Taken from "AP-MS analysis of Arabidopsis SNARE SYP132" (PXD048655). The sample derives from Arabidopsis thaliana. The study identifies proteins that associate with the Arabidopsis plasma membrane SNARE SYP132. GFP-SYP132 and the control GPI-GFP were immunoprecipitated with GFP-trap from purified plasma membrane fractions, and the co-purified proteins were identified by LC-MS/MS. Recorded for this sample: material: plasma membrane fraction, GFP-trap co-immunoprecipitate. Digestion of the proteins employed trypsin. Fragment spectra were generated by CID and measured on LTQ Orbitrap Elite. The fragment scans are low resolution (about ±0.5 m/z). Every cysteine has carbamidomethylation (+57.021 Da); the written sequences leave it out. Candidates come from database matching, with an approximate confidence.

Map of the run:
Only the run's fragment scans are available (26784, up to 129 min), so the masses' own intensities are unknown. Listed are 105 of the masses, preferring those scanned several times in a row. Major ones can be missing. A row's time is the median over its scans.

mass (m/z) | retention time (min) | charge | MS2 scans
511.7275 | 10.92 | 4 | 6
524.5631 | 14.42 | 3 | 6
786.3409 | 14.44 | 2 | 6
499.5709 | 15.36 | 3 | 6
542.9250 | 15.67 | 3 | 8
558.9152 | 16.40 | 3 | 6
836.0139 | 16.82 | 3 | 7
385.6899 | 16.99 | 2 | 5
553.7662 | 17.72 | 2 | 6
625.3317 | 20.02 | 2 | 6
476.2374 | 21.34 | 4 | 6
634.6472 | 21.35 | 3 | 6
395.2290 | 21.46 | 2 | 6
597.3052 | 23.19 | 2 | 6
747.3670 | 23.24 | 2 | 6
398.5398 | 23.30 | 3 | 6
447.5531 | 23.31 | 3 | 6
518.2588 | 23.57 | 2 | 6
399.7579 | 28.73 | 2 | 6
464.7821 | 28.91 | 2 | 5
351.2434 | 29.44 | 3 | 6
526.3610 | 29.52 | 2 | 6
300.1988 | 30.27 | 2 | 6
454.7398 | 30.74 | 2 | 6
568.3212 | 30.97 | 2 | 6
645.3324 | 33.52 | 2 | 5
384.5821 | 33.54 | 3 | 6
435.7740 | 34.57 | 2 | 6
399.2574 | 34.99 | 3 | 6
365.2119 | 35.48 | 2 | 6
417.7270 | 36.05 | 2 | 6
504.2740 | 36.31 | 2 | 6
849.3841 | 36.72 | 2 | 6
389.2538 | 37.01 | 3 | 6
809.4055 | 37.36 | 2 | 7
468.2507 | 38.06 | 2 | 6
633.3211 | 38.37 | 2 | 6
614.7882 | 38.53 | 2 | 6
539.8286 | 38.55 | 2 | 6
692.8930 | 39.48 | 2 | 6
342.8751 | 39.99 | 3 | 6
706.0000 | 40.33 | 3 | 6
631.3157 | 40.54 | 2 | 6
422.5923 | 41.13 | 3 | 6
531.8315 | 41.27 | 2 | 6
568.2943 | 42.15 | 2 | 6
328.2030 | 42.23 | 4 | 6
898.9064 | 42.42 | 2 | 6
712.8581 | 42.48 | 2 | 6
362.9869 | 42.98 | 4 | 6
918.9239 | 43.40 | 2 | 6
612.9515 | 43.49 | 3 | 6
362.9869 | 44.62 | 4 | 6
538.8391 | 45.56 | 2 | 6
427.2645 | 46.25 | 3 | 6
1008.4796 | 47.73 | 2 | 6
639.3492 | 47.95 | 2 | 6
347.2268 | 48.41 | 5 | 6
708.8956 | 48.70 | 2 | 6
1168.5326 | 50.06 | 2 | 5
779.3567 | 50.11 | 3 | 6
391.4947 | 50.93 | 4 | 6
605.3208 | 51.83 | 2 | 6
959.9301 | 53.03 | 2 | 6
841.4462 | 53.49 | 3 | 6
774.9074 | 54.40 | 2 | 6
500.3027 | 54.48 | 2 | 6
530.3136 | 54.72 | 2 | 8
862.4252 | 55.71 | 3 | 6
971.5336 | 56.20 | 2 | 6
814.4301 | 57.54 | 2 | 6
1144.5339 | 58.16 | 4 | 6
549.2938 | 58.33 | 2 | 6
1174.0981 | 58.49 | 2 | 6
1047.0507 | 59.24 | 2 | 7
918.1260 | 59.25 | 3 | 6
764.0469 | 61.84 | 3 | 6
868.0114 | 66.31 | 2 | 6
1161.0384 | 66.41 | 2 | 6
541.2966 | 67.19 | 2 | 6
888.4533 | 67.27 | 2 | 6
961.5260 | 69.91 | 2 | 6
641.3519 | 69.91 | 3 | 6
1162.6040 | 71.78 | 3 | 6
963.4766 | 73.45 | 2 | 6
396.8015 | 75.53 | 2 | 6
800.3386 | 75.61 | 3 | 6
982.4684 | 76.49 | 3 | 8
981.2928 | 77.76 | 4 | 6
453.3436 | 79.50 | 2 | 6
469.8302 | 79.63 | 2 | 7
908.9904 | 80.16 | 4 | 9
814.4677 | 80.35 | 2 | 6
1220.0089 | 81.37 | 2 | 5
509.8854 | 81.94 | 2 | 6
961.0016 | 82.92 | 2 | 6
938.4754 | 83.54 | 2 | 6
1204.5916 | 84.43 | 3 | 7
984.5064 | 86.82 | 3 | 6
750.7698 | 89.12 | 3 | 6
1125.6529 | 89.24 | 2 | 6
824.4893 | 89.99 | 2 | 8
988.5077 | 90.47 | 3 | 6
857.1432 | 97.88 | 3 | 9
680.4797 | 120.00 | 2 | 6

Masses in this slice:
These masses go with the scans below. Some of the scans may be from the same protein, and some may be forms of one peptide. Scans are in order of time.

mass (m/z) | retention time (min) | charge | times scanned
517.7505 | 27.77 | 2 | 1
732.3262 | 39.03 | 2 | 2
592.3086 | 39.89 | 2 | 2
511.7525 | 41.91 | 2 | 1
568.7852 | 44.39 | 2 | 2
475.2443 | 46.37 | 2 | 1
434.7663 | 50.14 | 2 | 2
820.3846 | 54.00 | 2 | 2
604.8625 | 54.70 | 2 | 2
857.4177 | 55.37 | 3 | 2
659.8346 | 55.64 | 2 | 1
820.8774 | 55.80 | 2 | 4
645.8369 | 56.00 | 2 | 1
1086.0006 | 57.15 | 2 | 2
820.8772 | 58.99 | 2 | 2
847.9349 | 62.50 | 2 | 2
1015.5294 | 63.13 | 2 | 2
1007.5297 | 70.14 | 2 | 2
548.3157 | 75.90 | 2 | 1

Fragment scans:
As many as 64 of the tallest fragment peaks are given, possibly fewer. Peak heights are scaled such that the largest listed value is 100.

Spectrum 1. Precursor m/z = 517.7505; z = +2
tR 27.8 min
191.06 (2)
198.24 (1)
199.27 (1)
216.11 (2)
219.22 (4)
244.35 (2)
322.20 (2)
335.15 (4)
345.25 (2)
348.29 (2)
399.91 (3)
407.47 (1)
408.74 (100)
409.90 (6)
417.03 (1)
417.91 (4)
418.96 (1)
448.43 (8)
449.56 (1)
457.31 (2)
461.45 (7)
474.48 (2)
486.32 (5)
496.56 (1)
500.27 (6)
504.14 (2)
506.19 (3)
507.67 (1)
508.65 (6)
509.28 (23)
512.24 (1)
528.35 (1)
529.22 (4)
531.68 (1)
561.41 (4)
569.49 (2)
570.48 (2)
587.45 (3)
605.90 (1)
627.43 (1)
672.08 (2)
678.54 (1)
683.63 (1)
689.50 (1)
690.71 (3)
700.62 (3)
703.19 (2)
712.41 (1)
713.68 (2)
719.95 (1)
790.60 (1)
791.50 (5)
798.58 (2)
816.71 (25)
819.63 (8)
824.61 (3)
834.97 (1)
Ion assignments:
335.15	y2 +CR
448.43	y3 +I
561.41	y4 +L
690.71	y5 +E
819.63	y6 +E
216.11	b2 +TN
587.45	b5 +EEL
700.62	b6 +I
569.49	b5-H2O
570.48	b5-NH3
449.56	y3 isotope
Peptide call: TNEELICR
Conf.: high, 99%

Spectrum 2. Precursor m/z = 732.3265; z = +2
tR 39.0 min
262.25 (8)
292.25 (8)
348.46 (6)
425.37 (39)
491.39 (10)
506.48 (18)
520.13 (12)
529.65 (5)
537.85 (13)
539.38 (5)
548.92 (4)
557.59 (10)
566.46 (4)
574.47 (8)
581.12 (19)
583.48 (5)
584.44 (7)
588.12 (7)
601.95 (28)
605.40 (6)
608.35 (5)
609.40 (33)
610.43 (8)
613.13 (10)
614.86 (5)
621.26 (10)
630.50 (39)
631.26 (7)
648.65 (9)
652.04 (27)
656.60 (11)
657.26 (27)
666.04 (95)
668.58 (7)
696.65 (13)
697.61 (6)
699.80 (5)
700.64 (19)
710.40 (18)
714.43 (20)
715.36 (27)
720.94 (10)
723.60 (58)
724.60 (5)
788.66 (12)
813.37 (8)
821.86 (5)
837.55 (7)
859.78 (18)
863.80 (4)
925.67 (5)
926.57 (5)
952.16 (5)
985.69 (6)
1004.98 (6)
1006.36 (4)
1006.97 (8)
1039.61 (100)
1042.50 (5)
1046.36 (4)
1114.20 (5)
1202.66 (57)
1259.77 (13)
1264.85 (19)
Ion assignments:
262.25	y3 +GAD
425.37	y4 +Y
788.66	y7 +HLL
859.78	y8 +A
1264.85	y11 +EEM(+15.99)
605.40	b5
813.37	b7 +AH
926.57	b8 +L
1039.61	b9 +L
1202.66	b10 +Y
601.95	b10^2
1259.77	b11 +G
630.50	b11^2
666.04	b12^2 +A
723.60	precursor-H2O^2
Peptide call: AQEEM(+15.99)AHLLYGAD
Conf.: high, 99%

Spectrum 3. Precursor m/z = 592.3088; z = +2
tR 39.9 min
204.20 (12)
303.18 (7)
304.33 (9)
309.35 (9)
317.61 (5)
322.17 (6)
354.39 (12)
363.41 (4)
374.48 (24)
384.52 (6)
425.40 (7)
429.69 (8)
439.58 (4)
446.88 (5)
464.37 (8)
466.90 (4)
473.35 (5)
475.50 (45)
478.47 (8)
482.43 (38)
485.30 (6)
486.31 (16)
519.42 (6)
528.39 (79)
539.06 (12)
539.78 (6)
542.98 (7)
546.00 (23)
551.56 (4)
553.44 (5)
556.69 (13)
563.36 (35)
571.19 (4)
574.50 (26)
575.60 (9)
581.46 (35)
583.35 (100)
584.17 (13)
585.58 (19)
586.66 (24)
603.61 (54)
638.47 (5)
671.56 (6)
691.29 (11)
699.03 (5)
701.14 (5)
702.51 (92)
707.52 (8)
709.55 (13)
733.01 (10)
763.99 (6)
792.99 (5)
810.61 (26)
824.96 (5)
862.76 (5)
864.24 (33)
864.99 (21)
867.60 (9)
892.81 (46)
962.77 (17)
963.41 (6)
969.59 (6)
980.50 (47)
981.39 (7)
Ion assignments:
204.20	y2 +GK
374.48	y4 +GI
475.50	y5 +T
603.61	y6 +Q
702.51	y7 +V
892.81	y8 +W(+3.99)
528.39	y9^2 +Y
482.43	b4
581.46	b5 +V
709.55	b6 +Q
810.61	b7 +T
867.60	b8 +G
585.58	y6-H2O
464.37	b4-H2O
962.77	b9-H2O
553.44	a5
583.35	precursor-H2O^2
Peptide call: AGYW(+3.99)VQTGIGK
Conf.: fairly high, 90%

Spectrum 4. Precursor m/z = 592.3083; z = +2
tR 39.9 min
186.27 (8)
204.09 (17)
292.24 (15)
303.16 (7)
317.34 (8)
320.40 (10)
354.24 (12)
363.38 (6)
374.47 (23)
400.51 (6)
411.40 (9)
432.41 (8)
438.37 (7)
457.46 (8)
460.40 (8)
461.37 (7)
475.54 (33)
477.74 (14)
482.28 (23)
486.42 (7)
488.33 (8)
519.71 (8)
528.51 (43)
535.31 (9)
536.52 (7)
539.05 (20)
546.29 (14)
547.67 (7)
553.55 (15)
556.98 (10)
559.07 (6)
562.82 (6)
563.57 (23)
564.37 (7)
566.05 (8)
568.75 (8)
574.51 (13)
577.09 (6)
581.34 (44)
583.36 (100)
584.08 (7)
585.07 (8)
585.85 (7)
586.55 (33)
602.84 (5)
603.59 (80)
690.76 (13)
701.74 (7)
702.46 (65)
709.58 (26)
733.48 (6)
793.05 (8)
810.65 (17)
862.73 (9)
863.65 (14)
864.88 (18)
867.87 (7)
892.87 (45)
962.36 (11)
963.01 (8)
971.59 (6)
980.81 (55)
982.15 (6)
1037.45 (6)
The same precursor as scan 3 and at about the same time. The peaks in common include scan 3's b6, b7, y4, y5, y6, y7, y8 and y9^2.
Ion assignments:
317.34	y3 +IGK
374.47	y4 +G
475.54	y5 +T
603.59	y6 +Q
702.46	y7 +V
892.87	y8 +W(+3.99)
528.51	y9^2 +Y
556.98	y10^2 +G
292.24	b3 +AGY
482.28	b4 +W(+3.99)
581.34	b5 +V
709.58	b6 +Q
810.65	b7 +T
980.81	b9 +GI
186.27	y2-H2O
457.46	y5-H2O
586.55	y6-NH3
563.57	b5-H2O
583.36	precursor-H2O^2
Peptide call: AGYW(+3.99)VQTGIGK
Conf.: fairly high, 90%

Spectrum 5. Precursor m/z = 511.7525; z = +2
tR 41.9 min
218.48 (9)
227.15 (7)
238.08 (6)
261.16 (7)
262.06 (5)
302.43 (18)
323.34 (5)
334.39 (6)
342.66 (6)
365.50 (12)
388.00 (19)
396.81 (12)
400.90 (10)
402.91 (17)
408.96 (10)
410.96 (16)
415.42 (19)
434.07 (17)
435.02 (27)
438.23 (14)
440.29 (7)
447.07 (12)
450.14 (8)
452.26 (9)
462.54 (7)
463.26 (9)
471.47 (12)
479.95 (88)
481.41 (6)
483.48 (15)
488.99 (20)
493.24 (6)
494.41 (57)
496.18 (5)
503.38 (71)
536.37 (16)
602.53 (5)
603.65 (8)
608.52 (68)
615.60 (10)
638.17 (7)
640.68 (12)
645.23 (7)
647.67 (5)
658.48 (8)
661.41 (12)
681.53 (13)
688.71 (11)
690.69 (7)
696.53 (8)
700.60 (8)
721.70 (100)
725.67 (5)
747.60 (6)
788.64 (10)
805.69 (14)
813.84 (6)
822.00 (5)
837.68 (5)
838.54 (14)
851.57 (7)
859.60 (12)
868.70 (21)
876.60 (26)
Ion assignments:
218.48	y2 +AK
365.50	y3 +F
494.41	y4 +E
608.52	y5 +N
721.70	y6 +L
868.70	y7 +M(+15.99)
435.02	y7^2
483.48	y8^2 +P
302.43	b3 +GPM(+15.99)
415.42	b4 +L
658.48	b6 +NE
805.69	b7 +F
876.60	b8 +A
851.57	y7-NH3
788.64	b7-NH3
859.60	b8-NH3
Peptide call: GPM(+15.99)LNEFAK
Conf.: high, 99%

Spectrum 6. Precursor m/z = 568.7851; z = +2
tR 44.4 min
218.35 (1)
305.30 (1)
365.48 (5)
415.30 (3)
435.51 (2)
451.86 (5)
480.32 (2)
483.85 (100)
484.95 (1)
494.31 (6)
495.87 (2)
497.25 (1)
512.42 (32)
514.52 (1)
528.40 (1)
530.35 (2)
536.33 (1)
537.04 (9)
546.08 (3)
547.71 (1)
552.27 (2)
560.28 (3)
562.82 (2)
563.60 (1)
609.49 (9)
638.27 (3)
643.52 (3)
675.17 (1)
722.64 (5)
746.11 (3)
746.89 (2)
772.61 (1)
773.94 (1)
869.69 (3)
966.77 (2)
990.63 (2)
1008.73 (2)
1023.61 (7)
Against scan 5, this peptide measures about 114.07 Da heavier. Recurring here: that scan's y2, y3, y4 and y8^2. Shifted by that mass: scan 5's b8 to 990.63 (b9 here), y5 to 722.64 (y6 here).
Ion assignments:
218.35	y2 +AK
365.48	y3 +F
494.31	y4 +E
609.49	y5 +N(+0.98)
722.64	y6 +L
869.69	y7 +M(+15.99)
966.77	y8 +P
483.85	y8^2
1023.61	y9 +G
512.42	y9^2
415.30	b4
643.52	b6 +LN(+0.98)
990.63	b9 +EFA
Peptide call: IGPM(+15.99)LN(+0.98)EFAK
Conf.: high, 99%

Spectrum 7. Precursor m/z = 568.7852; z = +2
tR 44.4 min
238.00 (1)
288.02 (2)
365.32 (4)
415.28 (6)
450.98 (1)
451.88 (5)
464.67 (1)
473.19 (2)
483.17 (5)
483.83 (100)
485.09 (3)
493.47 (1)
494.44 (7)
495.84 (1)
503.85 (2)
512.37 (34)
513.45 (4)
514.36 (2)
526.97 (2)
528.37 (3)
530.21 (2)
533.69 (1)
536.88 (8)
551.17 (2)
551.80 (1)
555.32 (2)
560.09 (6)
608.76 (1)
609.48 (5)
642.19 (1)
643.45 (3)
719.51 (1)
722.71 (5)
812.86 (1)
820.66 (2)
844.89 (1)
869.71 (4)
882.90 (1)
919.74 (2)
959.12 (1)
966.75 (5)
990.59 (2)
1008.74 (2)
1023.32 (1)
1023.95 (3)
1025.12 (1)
Same precursor as scan 6 and at about the same time. Shared peaks include that scan's y3, y4, y5, y6, y7, y8, y8^2 and y9^2.
Ion assignments:
365.32	y3 +FAK
494.44	y4 +E
609.48	y5 +N(+0.98)
722.71	y6 +L
869.71	y7 +M(+15.99)
966.75	y8 +P
483.83	y8^2
512.37	y9^2 +G
415.28	b4
528.37	b5 +L
643.45	b6 +N(+0.98)
919.74	b8 +EF
560.09	precursor-H2O^2
Peptide call: IGPM(+15.99)LN(+0.98)EFAK
Conf.: high, 98%

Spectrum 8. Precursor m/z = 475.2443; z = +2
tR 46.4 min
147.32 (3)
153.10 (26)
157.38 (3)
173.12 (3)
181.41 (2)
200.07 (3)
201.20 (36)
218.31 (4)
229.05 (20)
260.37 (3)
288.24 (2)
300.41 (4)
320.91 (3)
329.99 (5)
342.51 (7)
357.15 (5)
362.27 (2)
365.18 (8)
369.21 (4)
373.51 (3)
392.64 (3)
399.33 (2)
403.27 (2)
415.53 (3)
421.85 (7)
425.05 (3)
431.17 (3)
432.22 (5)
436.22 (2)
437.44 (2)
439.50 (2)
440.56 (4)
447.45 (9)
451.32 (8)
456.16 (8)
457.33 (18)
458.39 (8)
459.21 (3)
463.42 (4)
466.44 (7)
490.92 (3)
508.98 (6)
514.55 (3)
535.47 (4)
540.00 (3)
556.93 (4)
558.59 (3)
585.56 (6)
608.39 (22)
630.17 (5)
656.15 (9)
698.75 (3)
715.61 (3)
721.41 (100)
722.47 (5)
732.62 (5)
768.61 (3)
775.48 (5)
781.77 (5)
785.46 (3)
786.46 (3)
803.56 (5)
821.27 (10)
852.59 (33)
Against scan 5, the neutral mass is about 73.02 Da lighter. Recurring here: that scan's y2, y3, y5 and y6. Shifted by that mass: scan 5's b3 to 229.05 (b2 here), b8 to 803.56 (b7 here).
Ion assignments:
147.32	y1 +K
218.31	y2 +A
365.18	y3 +F
608.39	y5 +NE
721.41	y6 +L
852.59	y7 +M
229.05	b2 +PM
456.16	b4 +LN
803.56	b7 +EFA
785.46	b7-H2O
786.46	b7-NH3
201.20	a2
722.47	y6 isotope
Peptide call: PMLNEFAK
Conf.: high, 99%

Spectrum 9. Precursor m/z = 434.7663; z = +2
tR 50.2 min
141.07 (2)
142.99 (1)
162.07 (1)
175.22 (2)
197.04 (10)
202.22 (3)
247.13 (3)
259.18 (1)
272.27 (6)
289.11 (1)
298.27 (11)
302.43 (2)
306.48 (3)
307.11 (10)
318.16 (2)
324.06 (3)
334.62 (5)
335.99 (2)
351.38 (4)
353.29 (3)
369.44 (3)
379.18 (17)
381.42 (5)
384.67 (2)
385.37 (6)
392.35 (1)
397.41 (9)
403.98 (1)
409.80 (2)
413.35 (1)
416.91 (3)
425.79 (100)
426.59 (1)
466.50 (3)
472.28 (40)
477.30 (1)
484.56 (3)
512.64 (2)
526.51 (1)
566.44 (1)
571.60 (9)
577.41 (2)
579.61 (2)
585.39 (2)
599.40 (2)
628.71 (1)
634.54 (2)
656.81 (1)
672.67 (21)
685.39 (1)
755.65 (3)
Ion assignments:
272.27	y2 +PR
385.37	y3 +L
672.67	y6 +SSI
197.04	b2 +VP
484.56	b5 +SSI
353.29	b4-H2O
466.50	b5-H2O
425.79	precursor-H2O^2
Peptide call: VPSSILPR
Conf.: medium, 75%
Could also be: VPSISLPR - very low, 15%
The peaks leave doubt about the order of one residue pair.

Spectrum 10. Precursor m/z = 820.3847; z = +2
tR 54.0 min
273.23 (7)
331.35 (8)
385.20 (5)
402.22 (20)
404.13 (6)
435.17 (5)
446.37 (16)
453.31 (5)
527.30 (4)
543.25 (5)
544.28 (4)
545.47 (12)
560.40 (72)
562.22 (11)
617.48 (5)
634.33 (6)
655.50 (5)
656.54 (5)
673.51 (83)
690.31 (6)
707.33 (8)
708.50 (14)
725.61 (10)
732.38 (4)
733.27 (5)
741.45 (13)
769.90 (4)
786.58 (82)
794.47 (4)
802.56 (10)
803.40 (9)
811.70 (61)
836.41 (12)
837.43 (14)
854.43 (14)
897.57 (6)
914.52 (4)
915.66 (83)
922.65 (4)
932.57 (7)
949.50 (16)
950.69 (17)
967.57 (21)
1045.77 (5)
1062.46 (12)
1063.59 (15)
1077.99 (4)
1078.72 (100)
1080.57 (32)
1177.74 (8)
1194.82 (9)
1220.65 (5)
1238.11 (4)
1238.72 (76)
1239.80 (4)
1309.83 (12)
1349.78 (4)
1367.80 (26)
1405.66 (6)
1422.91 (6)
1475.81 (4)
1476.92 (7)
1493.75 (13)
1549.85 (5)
Ion assignments:
331.35	y3 +LAK
446.37	y4 +D
560.40	y5 +N
673.51	y6 +L
786.58	y7 +L
915.66	y8 +E
1078.72	y9 +Y
1238.72	y10 +C
1367.80	y11 +E
741.45	y12^2 +N
769.90	y13^2 +G
273.23	b3 +TGN
402.22	b4 +E
562.22	b5 +C
854.43	b7 +YE
967.57	b8 +L
1080.57	b9 +L
1309.83	b11 +ND
1493.75	b13 +LA
655.50	y6-H2O
656.54	y6-NH3
897.57	y8-H2O
1220.65	y10-H2O
1349.78	y11-H2O
385.20	b4-NH3
707.33	b6-H2O
836.41	b7-H2O
837.43	b7-NH3
949.50	b8-H2O
1062.46	b9-H2O
1063.59	b9-NH3
1405.66	b12-NH3
1475.81	b13-H2O
811.70	precursor-H2O^2
1239.80	y10 isotope
Peptide call: TGNECYELLNDLAK
Conf.: high, 99%

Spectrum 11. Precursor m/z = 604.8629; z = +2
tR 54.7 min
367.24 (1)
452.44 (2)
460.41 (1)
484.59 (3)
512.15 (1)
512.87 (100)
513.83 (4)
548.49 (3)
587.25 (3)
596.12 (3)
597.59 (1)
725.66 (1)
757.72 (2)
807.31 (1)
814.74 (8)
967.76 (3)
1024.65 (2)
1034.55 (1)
Ion assignments:
484.59	y4
757.72	y6 +CL
814.74	y7 +G
1024.65	y9 +PL
512.87	y9^2
548.49	y10^2 +A
452.44	b5
725.66	b7 +CL
596.12	precursor-H2O^2
Peptide call: LAPLGCLPIVR
Conf.: high, 99%

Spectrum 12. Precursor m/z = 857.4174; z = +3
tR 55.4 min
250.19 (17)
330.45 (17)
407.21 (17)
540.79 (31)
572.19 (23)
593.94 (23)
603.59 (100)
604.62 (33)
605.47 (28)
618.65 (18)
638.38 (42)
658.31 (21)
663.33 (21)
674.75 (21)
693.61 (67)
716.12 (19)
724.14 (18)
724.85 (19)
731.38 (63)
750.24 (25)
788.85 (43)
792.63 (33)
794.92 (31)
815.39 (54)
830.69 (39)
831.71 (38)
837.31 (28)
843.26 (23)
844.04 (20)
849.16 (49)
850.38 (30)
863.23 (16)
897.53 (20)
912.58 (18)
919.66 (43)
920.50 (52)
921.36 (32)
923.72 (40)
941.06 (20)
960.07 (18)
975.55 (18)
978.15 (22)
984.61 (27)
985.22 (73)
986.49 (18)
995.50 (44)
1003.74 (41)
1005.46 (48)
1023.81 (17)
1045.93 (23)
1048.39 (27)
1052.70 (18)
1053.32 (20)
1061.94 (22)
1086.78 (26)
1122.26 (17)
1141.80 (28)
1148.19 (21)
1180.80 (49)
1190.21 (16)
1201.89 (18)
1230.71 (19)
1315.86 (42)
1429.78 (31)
Ion assignments:
603.59	y5
731.38	y6 +Q
830.69	y7 +V
1141.80	y10 +PDV
1023.81	b9
593.94	b10^2 +Y
658.31	b12^2 +GA
1429.78	b13 +D
920.50	b17^2
984.61	b18^2 +Q
1048.39	y19-H2O^2
604.62	y5 isotope
Peptide call: AQEEMAHLLYGADPDVVQPMTVR
Conf.: fairly high, 90%

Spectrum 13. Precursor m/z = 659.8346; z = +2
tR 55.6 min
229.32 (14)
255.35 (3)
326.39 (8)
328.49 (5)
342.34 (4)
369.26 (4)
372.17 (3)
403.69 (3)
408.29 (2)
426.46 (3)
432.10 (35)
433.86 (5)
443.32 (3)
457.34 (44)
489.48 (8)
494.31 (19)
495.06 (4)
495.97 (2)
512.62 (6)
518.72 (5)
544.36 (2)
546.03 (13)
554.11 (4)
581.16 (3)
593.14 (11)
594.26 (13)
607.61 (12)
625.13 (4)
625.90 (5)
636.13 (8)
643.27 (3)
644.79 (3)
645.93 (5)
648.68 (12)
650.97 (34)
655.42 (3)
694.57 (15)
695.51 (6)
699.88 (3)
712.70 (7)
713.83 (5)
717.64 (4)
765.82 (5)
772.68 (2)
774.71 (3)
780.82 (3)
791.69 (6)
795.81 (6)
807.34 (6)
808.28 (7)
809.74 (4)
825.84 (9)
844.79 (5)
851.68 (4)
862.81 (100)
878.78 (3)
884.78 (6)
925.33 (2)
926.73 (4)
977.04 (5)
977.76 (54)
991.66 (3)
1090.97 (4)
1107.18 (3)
Ion assignments:
494.31	y3 +TW(+31.99)R
607.61	y4 +I
694.57	y5 +S
862.81	y7 +PA
432.10	y7^2
977.76	y8 +D
489.48	y8^2
546.03	y9^2 +I
229.32	b2 +LD
342.34	b3 +I
457.34	b4 +D
712.70	b7 +PAS
825.84	b8 +I
926.73	b9 +T
844.79	y7-H2O
650.97	precursor-H2O^2
695.51	y5 isotope
Peptide call: LDIDPASITW(+31.99)R
Conf.: fairly high, 85%

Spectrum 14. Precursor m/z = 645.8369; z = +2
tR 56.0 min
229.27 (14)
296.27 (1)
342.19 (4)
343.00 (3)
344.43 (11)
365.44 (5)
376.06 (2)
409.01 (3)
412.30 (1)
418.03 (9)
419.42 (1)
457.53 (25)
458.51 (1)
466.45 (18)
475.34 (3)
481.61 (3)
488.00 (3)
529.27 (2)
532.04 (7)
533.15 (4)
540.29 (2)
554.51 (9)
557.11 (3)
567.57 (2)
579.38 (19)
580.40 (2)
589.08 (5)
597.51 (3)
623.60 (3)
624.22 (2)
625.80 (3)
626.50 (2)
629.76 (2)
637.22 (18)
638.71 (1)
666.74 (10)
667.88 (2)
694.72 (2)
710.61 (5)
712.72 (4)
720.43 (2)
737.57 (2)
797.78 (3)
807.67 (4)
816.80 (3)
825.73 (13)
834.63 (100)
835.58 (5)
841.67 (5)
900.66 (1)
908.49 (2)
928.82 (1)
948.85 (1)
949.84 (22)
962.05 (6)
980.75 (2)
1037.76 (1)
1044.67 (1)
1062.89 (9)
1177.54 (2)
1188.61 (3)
Against scan 13, this peptide measures about 28.00 Da lighter. The peaks in common include that scan's b2, b4, b7 and b8. Shifted by that mass, divided by the ion's charge: scan 13's y3 to 466.45, y4 to 579.38, y5 to 666.74, y7 to 834.63, y7^2 to 418.03.
Ion assignments:
365.44	y2 +W(+3.99)R
466.45	y3 +T
579.38	y4 +I
666.74	y5 +S
737.57	y6 +A
834.63	y7 +P
418.03	y7^2
949.84	y8 +D
1062.89	y9 +I
532.04	y9^2
229.27	b2 +LD
457.53	b4 +ID
554.51	b5 +P
712.72	b7 +AS
825.73	b8 +I
816.80	y7-H2O
807.67	b8-H2O
597.51	a6
637.22	precursor-H2O^2
458.51	b4 isotope
580.40	y4 isotope
667.88	y5 isotope
835.58	y7 isotope
Peptide call: LDIDPASITW(+3.99)R
Conf.: fairly high, 85%

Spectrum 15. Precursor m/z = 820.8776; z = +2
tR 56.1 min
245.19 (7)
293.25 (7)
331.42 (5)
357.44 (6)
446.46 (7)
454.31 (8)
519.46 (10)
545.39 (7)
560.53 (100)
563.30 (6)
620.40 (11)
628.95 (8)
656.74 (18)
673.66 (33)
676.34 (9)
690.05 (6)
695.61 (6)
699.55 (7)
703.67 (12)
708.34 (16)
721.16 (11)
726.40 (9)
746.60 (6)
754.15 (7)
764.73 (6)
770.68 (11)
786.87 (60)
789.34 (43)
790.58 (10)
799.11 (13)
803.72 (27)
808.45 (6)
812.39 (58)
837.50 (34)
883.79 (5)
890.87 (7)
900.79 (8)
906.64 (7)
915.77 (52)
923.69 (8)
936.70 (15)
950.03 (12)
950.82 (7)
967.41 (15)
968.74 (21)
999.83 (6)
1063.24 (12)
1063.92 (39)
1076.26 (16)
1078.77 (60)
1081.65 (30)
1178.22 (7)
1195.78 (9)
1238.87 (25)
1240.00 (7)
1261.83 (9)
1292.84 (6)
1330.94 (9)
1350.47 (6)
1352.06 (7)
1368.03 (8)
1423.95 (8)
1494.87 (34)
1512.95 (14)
Against scan 10, the neutral mass is about 0.99 Da heavier. Recurring here: scan 10's y4, y5, y6, y7, y8, y9, y10 and y11.
Ion assignments:
331.42	y3 +LAK
446.46	y4 +D
560.53	y5 +N
673.66	y6 +L
786.87	y7 +L
915.77	y8 +E
1078.77	y9 +Y
1238.87	y10 +C
1368.03	y11 +E
770.68	y13^2 +GN(+0.98)
563.30	b5
726.40	b6 +Y
968.74	b8 +EL
1081.65	b9 +L
1195.78	b10 +N
1423.95	b12 +DL
1494.87	b13 +A
545.39	b5-H2O
708.34	b6-H2O
837.50	b7-H2O
1292.84	b11-H2O
1240.00	y10 isotope
Peptide call: TGN(+0.98)ECYELLNDLAK
Conf.: fairly high, 95%

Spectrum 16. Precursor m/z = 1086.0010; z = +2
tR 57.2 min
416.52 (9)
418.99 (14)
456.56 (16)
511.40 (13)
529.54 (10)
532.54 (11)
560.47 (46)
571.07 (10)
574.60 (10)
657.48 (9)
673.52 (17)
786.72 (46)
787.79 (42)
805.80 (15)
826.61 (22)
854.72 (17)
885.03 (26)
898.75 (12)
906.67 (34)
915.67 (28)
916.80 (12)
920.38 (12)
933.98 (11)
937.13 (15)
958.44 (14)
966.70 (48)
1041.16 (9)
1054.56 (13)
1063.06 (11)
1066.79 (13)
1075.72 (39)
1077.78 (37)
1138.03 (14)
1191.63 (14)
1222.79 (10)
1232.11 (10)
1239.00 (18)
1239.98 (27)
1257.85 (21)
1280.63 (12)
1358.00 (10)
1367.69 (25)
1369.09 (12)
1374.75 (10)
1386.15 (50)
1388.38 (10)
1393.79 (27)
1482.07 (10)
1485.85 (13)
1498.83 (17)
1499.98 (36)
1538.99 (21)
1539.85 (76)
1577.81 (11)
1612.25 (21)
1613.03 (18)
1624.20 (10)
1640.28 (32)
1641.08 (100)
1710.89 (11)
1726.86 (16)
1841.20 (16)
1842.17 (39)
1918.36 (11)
Against scan 10, the neutral mass is about 531.23 Da heavier. Recurring here: that scan's y5, y7 and y10. Moved by the same mass: that scan's b8 to 1498.83 (b12 here), b11 to 1841.20 (b15 here).
Ion assignments:
560.47	y5
786.72	y7 +LL
1239.00	y10 +CYE
1482.07	y12 +NE
1538.99	y13 +G
532.54	b4
1498.83	b12
1841.20	b15 +LND
898.75	y8-NH3
1075.72	b9-H2O
673.52	y6 or b6-NH3
915.67	y8 or b8-H2O
1367.69	y11 or b11-H2O
Peptide call: (-17.03)-QEYKTGNECYELLNDLAK
Conf.: high, 99%

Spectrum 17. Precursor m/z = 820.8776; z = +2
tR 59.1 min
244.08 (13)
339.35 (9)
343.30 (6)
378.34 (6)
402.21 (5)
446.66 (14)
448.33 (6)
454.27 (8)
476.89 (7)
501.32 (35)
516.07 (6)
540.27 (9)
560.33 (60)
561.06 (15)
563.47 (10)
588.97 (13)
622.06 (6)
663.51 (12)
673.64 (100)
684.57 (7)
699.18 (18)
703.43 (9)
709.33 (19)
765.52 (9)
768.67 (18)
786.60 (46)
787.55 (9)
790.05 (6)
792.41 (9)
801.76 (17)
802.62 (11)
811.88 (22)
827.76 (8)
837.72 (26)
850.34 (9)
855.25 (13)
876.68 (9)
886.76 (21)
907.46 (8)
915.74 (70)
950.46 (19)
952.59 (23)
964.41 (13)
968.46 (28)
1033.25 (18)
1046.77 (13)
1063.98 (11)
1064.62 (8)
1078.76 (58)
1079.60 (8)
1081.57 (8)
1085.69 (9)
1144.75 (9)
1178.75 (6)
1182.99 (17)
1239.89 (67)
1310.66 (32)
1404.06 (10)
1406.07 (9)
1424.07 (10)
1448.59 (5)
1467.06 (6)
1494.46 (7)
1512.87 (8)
The same precursor as scan 15, but 3 min later. Recurring here: that scan's b5, b8, b9, y5, y6, y7, y8 and y9.
Ion assignments:
560.33	y5
673.64	y6 +L
786.60	y7 +L
915.74	y8 +E
1078.76	y9 +Y
540.27	y9^2
684.57	y11^2 +EC
563.47	b5
855.25	b7 +YE
968.46	b8 +L
1081.57	b9 +L
1310.66	b11 +ND
768.67	y7-H2O
709.33	b6-NH3
950.46	b8-H2O
1064.62	b9-NH3
1178.75	b10-NH3
811.88	precursor-H2O^2
787.55	y7 isotope
1079.60	y9 isotope
Peptide call: TGN(+0.98)ECYELLNDLAK
Conf.: medium, 80%

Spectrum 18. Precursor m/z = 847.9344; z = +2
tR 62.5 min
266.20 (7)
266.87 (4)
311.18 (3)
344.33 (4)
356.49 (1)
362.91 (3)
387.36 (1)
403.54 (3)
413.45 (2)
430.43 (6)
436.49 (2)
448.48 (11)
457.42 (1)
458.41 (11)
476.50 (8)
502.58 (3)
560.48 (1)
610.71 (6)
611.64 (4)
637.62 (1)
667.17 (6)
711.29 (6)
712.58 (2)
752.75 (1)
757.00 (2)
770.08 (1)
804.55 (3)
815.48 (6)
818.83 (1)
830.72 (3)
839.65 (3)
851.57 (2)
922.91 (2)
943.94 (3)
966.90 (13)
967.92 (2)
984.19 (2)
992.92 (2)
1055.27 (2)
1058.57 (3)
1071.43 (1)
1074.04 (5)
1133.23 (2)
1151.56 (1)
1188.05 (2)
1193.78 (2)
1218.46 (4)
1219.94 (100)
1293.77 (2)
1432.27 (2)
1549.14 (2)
Ion assignments:
637.62	y5
966.90	y8 +DVD
1219.94	y11 +PGV
610.71	y11^2
667.17	y12^2 +L
476.50	b5
943.94	b10
1058.57	b11 +D
1188.05	b12 +E
458.41	b5-H2O
712.58	b8-NH3
448.48	a5
967.92	y8 isotope
Peptide call: AGFSLPGVDVDEYVVK
Conf.: high, 99%

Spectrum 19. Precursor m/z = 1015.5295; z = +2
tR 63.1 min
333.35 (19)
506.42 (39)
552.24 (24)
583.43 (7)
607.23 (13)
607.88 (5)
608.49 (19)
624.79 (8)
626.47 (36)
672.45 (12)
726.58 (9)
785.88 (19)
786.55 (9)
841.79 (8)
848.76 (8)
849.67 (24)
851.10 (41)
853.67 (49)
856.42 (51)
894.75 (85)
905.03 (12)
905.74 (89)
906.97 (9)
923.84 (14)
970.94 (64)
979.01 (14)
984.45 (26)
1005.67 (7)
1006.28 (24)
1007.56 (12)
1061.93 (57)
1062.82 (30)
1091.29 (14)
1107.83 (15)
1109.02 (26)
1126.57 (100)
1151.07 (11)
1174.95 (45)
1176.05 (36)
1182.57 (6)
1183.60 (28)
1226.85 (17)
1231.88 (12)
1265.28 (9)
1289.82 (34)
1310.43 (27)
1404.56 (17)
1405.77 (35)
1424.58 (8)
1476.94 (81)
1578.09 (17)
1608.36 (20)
Ion assignments:
506.42	y4
607.23	y5 +T
848.76	y8 +GAL
905.74	y9 +G
1061.93	y11 +GV
1174.95	y12 +L
1289.82	y13 +D
626.47	b7
856.42	b9 +DD
1182.57	b13
608.49	b7-H2O
1107.83	b12-H2O
1405.77	b16-H2O
1062.82	y11 isotope
1176.05	y12 isotope
Peptide call: AGDPITADDLGVGGALTVLM(+15.99)K
Conf.: fairly high, 90%

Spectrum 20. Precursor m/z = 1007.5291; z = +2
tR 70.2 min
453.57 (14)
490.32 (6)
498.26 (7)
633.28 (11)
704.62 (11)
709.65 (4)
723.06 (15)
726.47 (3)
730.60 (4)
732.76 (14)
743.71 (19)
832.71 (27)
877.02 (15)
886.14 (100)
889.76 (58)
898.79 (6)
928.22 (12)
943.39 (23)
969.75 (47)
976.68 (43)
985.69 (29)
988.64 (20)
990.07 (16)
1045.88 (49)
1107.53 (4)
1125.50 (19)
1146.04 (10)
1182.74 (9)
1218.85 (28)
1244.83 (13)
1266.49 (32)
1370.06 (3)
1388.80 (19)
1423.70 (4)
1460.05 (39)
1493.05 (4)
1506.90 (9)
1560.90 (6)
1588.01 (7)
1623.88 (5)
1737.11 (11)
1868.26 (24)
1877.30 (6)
Relative to scan 19, the neutral mass is about 16.00 Da lighter. Shared peaks include scan 19's b13. Shifted by that mass: scan 19's y4 to 490.32, y8 to 832.71, y9 to 889.76, y11 to 1045.88.
Ion assignments:
490.32	y4
704.62	y6 +LT
832.71	y8 +GA
889.76	y9 +G
988.64	y10 +V
1045.88	y11 +G
1388.80	y14 +DDL
1460.05	y15 +A
730.60	y15^2
1560.90	y16 +T
886.14	y18^2 +PI
969.75	b10
1182.74	b13 +GVG
1423.70	b16 +GAL
1623.88	b18 +TV
1737.11	b19 +L
1868.26	b20 +M
1107.53	b12-H2O
1506.90	b17-H2O
Peptide call: AGDPITADDLGVGGALTVLMK
Conf.: high, 99%

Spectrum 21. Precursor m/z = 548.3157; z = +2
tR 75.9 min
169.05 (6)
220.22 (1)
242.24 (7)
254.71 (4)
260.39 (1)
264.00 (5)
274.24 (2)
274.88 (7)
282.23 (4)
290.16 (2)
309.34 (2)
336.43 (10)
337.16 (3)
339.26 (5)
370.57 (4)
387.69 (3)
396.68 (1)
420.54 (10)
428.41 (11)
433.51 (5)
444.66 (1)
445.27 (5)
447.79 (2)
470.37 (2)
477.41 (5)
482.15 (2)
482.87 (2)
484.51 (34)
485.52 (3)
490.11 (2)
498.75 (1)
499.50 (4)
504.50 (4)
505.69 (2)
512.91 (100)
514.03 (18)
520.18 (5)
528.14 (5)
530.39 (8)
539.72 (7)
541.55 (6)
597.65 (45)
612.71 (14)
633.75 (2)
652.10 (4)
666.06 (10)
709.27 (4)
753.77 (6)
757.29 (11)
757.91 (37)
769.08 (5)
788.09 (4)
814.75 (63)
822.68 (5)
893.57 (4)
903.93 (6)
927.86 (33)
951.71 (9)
Relative to scan 11, the neutral mass is about 113.09 Da lighter. The peaks in common include scan 11's y4, y6, y7 and y9^2. Shifted by that mass: that scan's b7 to 612.71 (b6 here).
Ion assignments:
484.51	y4
597.65	y5 +L
757.91	y6 +C
814.75	y7 +G
927.86	y8 +L
512.91	y9^2 +P
499.50	b5
612.71	b6 +L
822.68	b8 +PI
539.72	precursor-H2O^2
485.52	y4 isotope
Peptide call: APLGCLPIVR
Conf.: fairly high, 90%

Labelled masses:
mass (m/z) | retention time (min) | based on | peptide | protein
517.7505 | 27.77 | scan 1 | TNEELICR | LSMT-L
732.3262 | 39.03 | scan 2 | AQEEM(+15.99)AHLLYGAD | ESM1
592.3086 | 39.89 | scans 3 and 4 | AGYW(+3.99)VQTGIGK | LLP
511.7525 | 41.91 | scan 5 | GPM(+15.99)LNEFAK | ESM1
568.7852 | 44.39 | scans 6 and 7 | IGPM(+15.99)LN(+0.98)EFAK | ESM1
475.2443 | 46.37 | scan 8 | PMLNEFAK | ESM1
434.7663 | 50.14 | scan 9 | VPSSILPR (uncertain) | UBP20, if the peptide is right
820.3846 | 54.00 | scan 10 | TGNECYELLNDLAK | ESM1
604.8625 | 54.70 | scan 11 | LAPLGCLPIVR | ESM1 (or a close relative)
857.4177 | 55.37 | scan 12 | AQEEMAHLLYGADPDVVQPMTVR | ESM1
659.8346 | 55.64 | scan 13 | LDIDPASITW(+31.99)R | THFS
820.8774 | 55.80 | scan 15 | TGN(+0.98)ECYELLNDLAK | ESM1
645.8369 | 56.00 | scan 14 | LDIDPASITW(+3.99)R | THFS
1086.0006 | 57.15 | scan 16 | (-17.03)-QEYKTGNECYELLNDLAK | ESM1
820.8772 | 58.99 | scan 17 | TGN(+0.98)ECYELLNDLAK (uncertain) | ESM1, if the peptide is right
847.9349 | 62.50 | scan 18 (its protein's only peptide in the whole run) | AGFSLPGVDVDEYVVK | At1g22800 (rests on one peptide)
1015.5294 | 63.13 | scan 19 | AGDPITADDLGVGGALTVLM(+15.99)K | THFS
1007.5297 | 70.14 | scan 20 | AGDPITADDLGVGGALTVLMK | THFS
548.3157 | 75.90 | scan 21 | APLGCLPIVR | ESM1 (or a close relative)

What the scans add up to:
- Scans 2, 5, 6, 7, 8, 10, 11, 12, 15, 16 and 21: 9 peptides of GDSL esterase/lipase ESM1 (ESM1, Q9LJG3). These scans cover residues 210-238, 244-253 and 332-354 of its 392 residues. 2 of the peptides could also come from a close relative. Scan 17 may belong here too.
- Scans 13, 14, 19 and 20: 2 peptides of Formate--tetrahydrofolate ligase (THFS, Q9SPK5). These scans cover residues 220-230 and 295-315 of its 634 residues.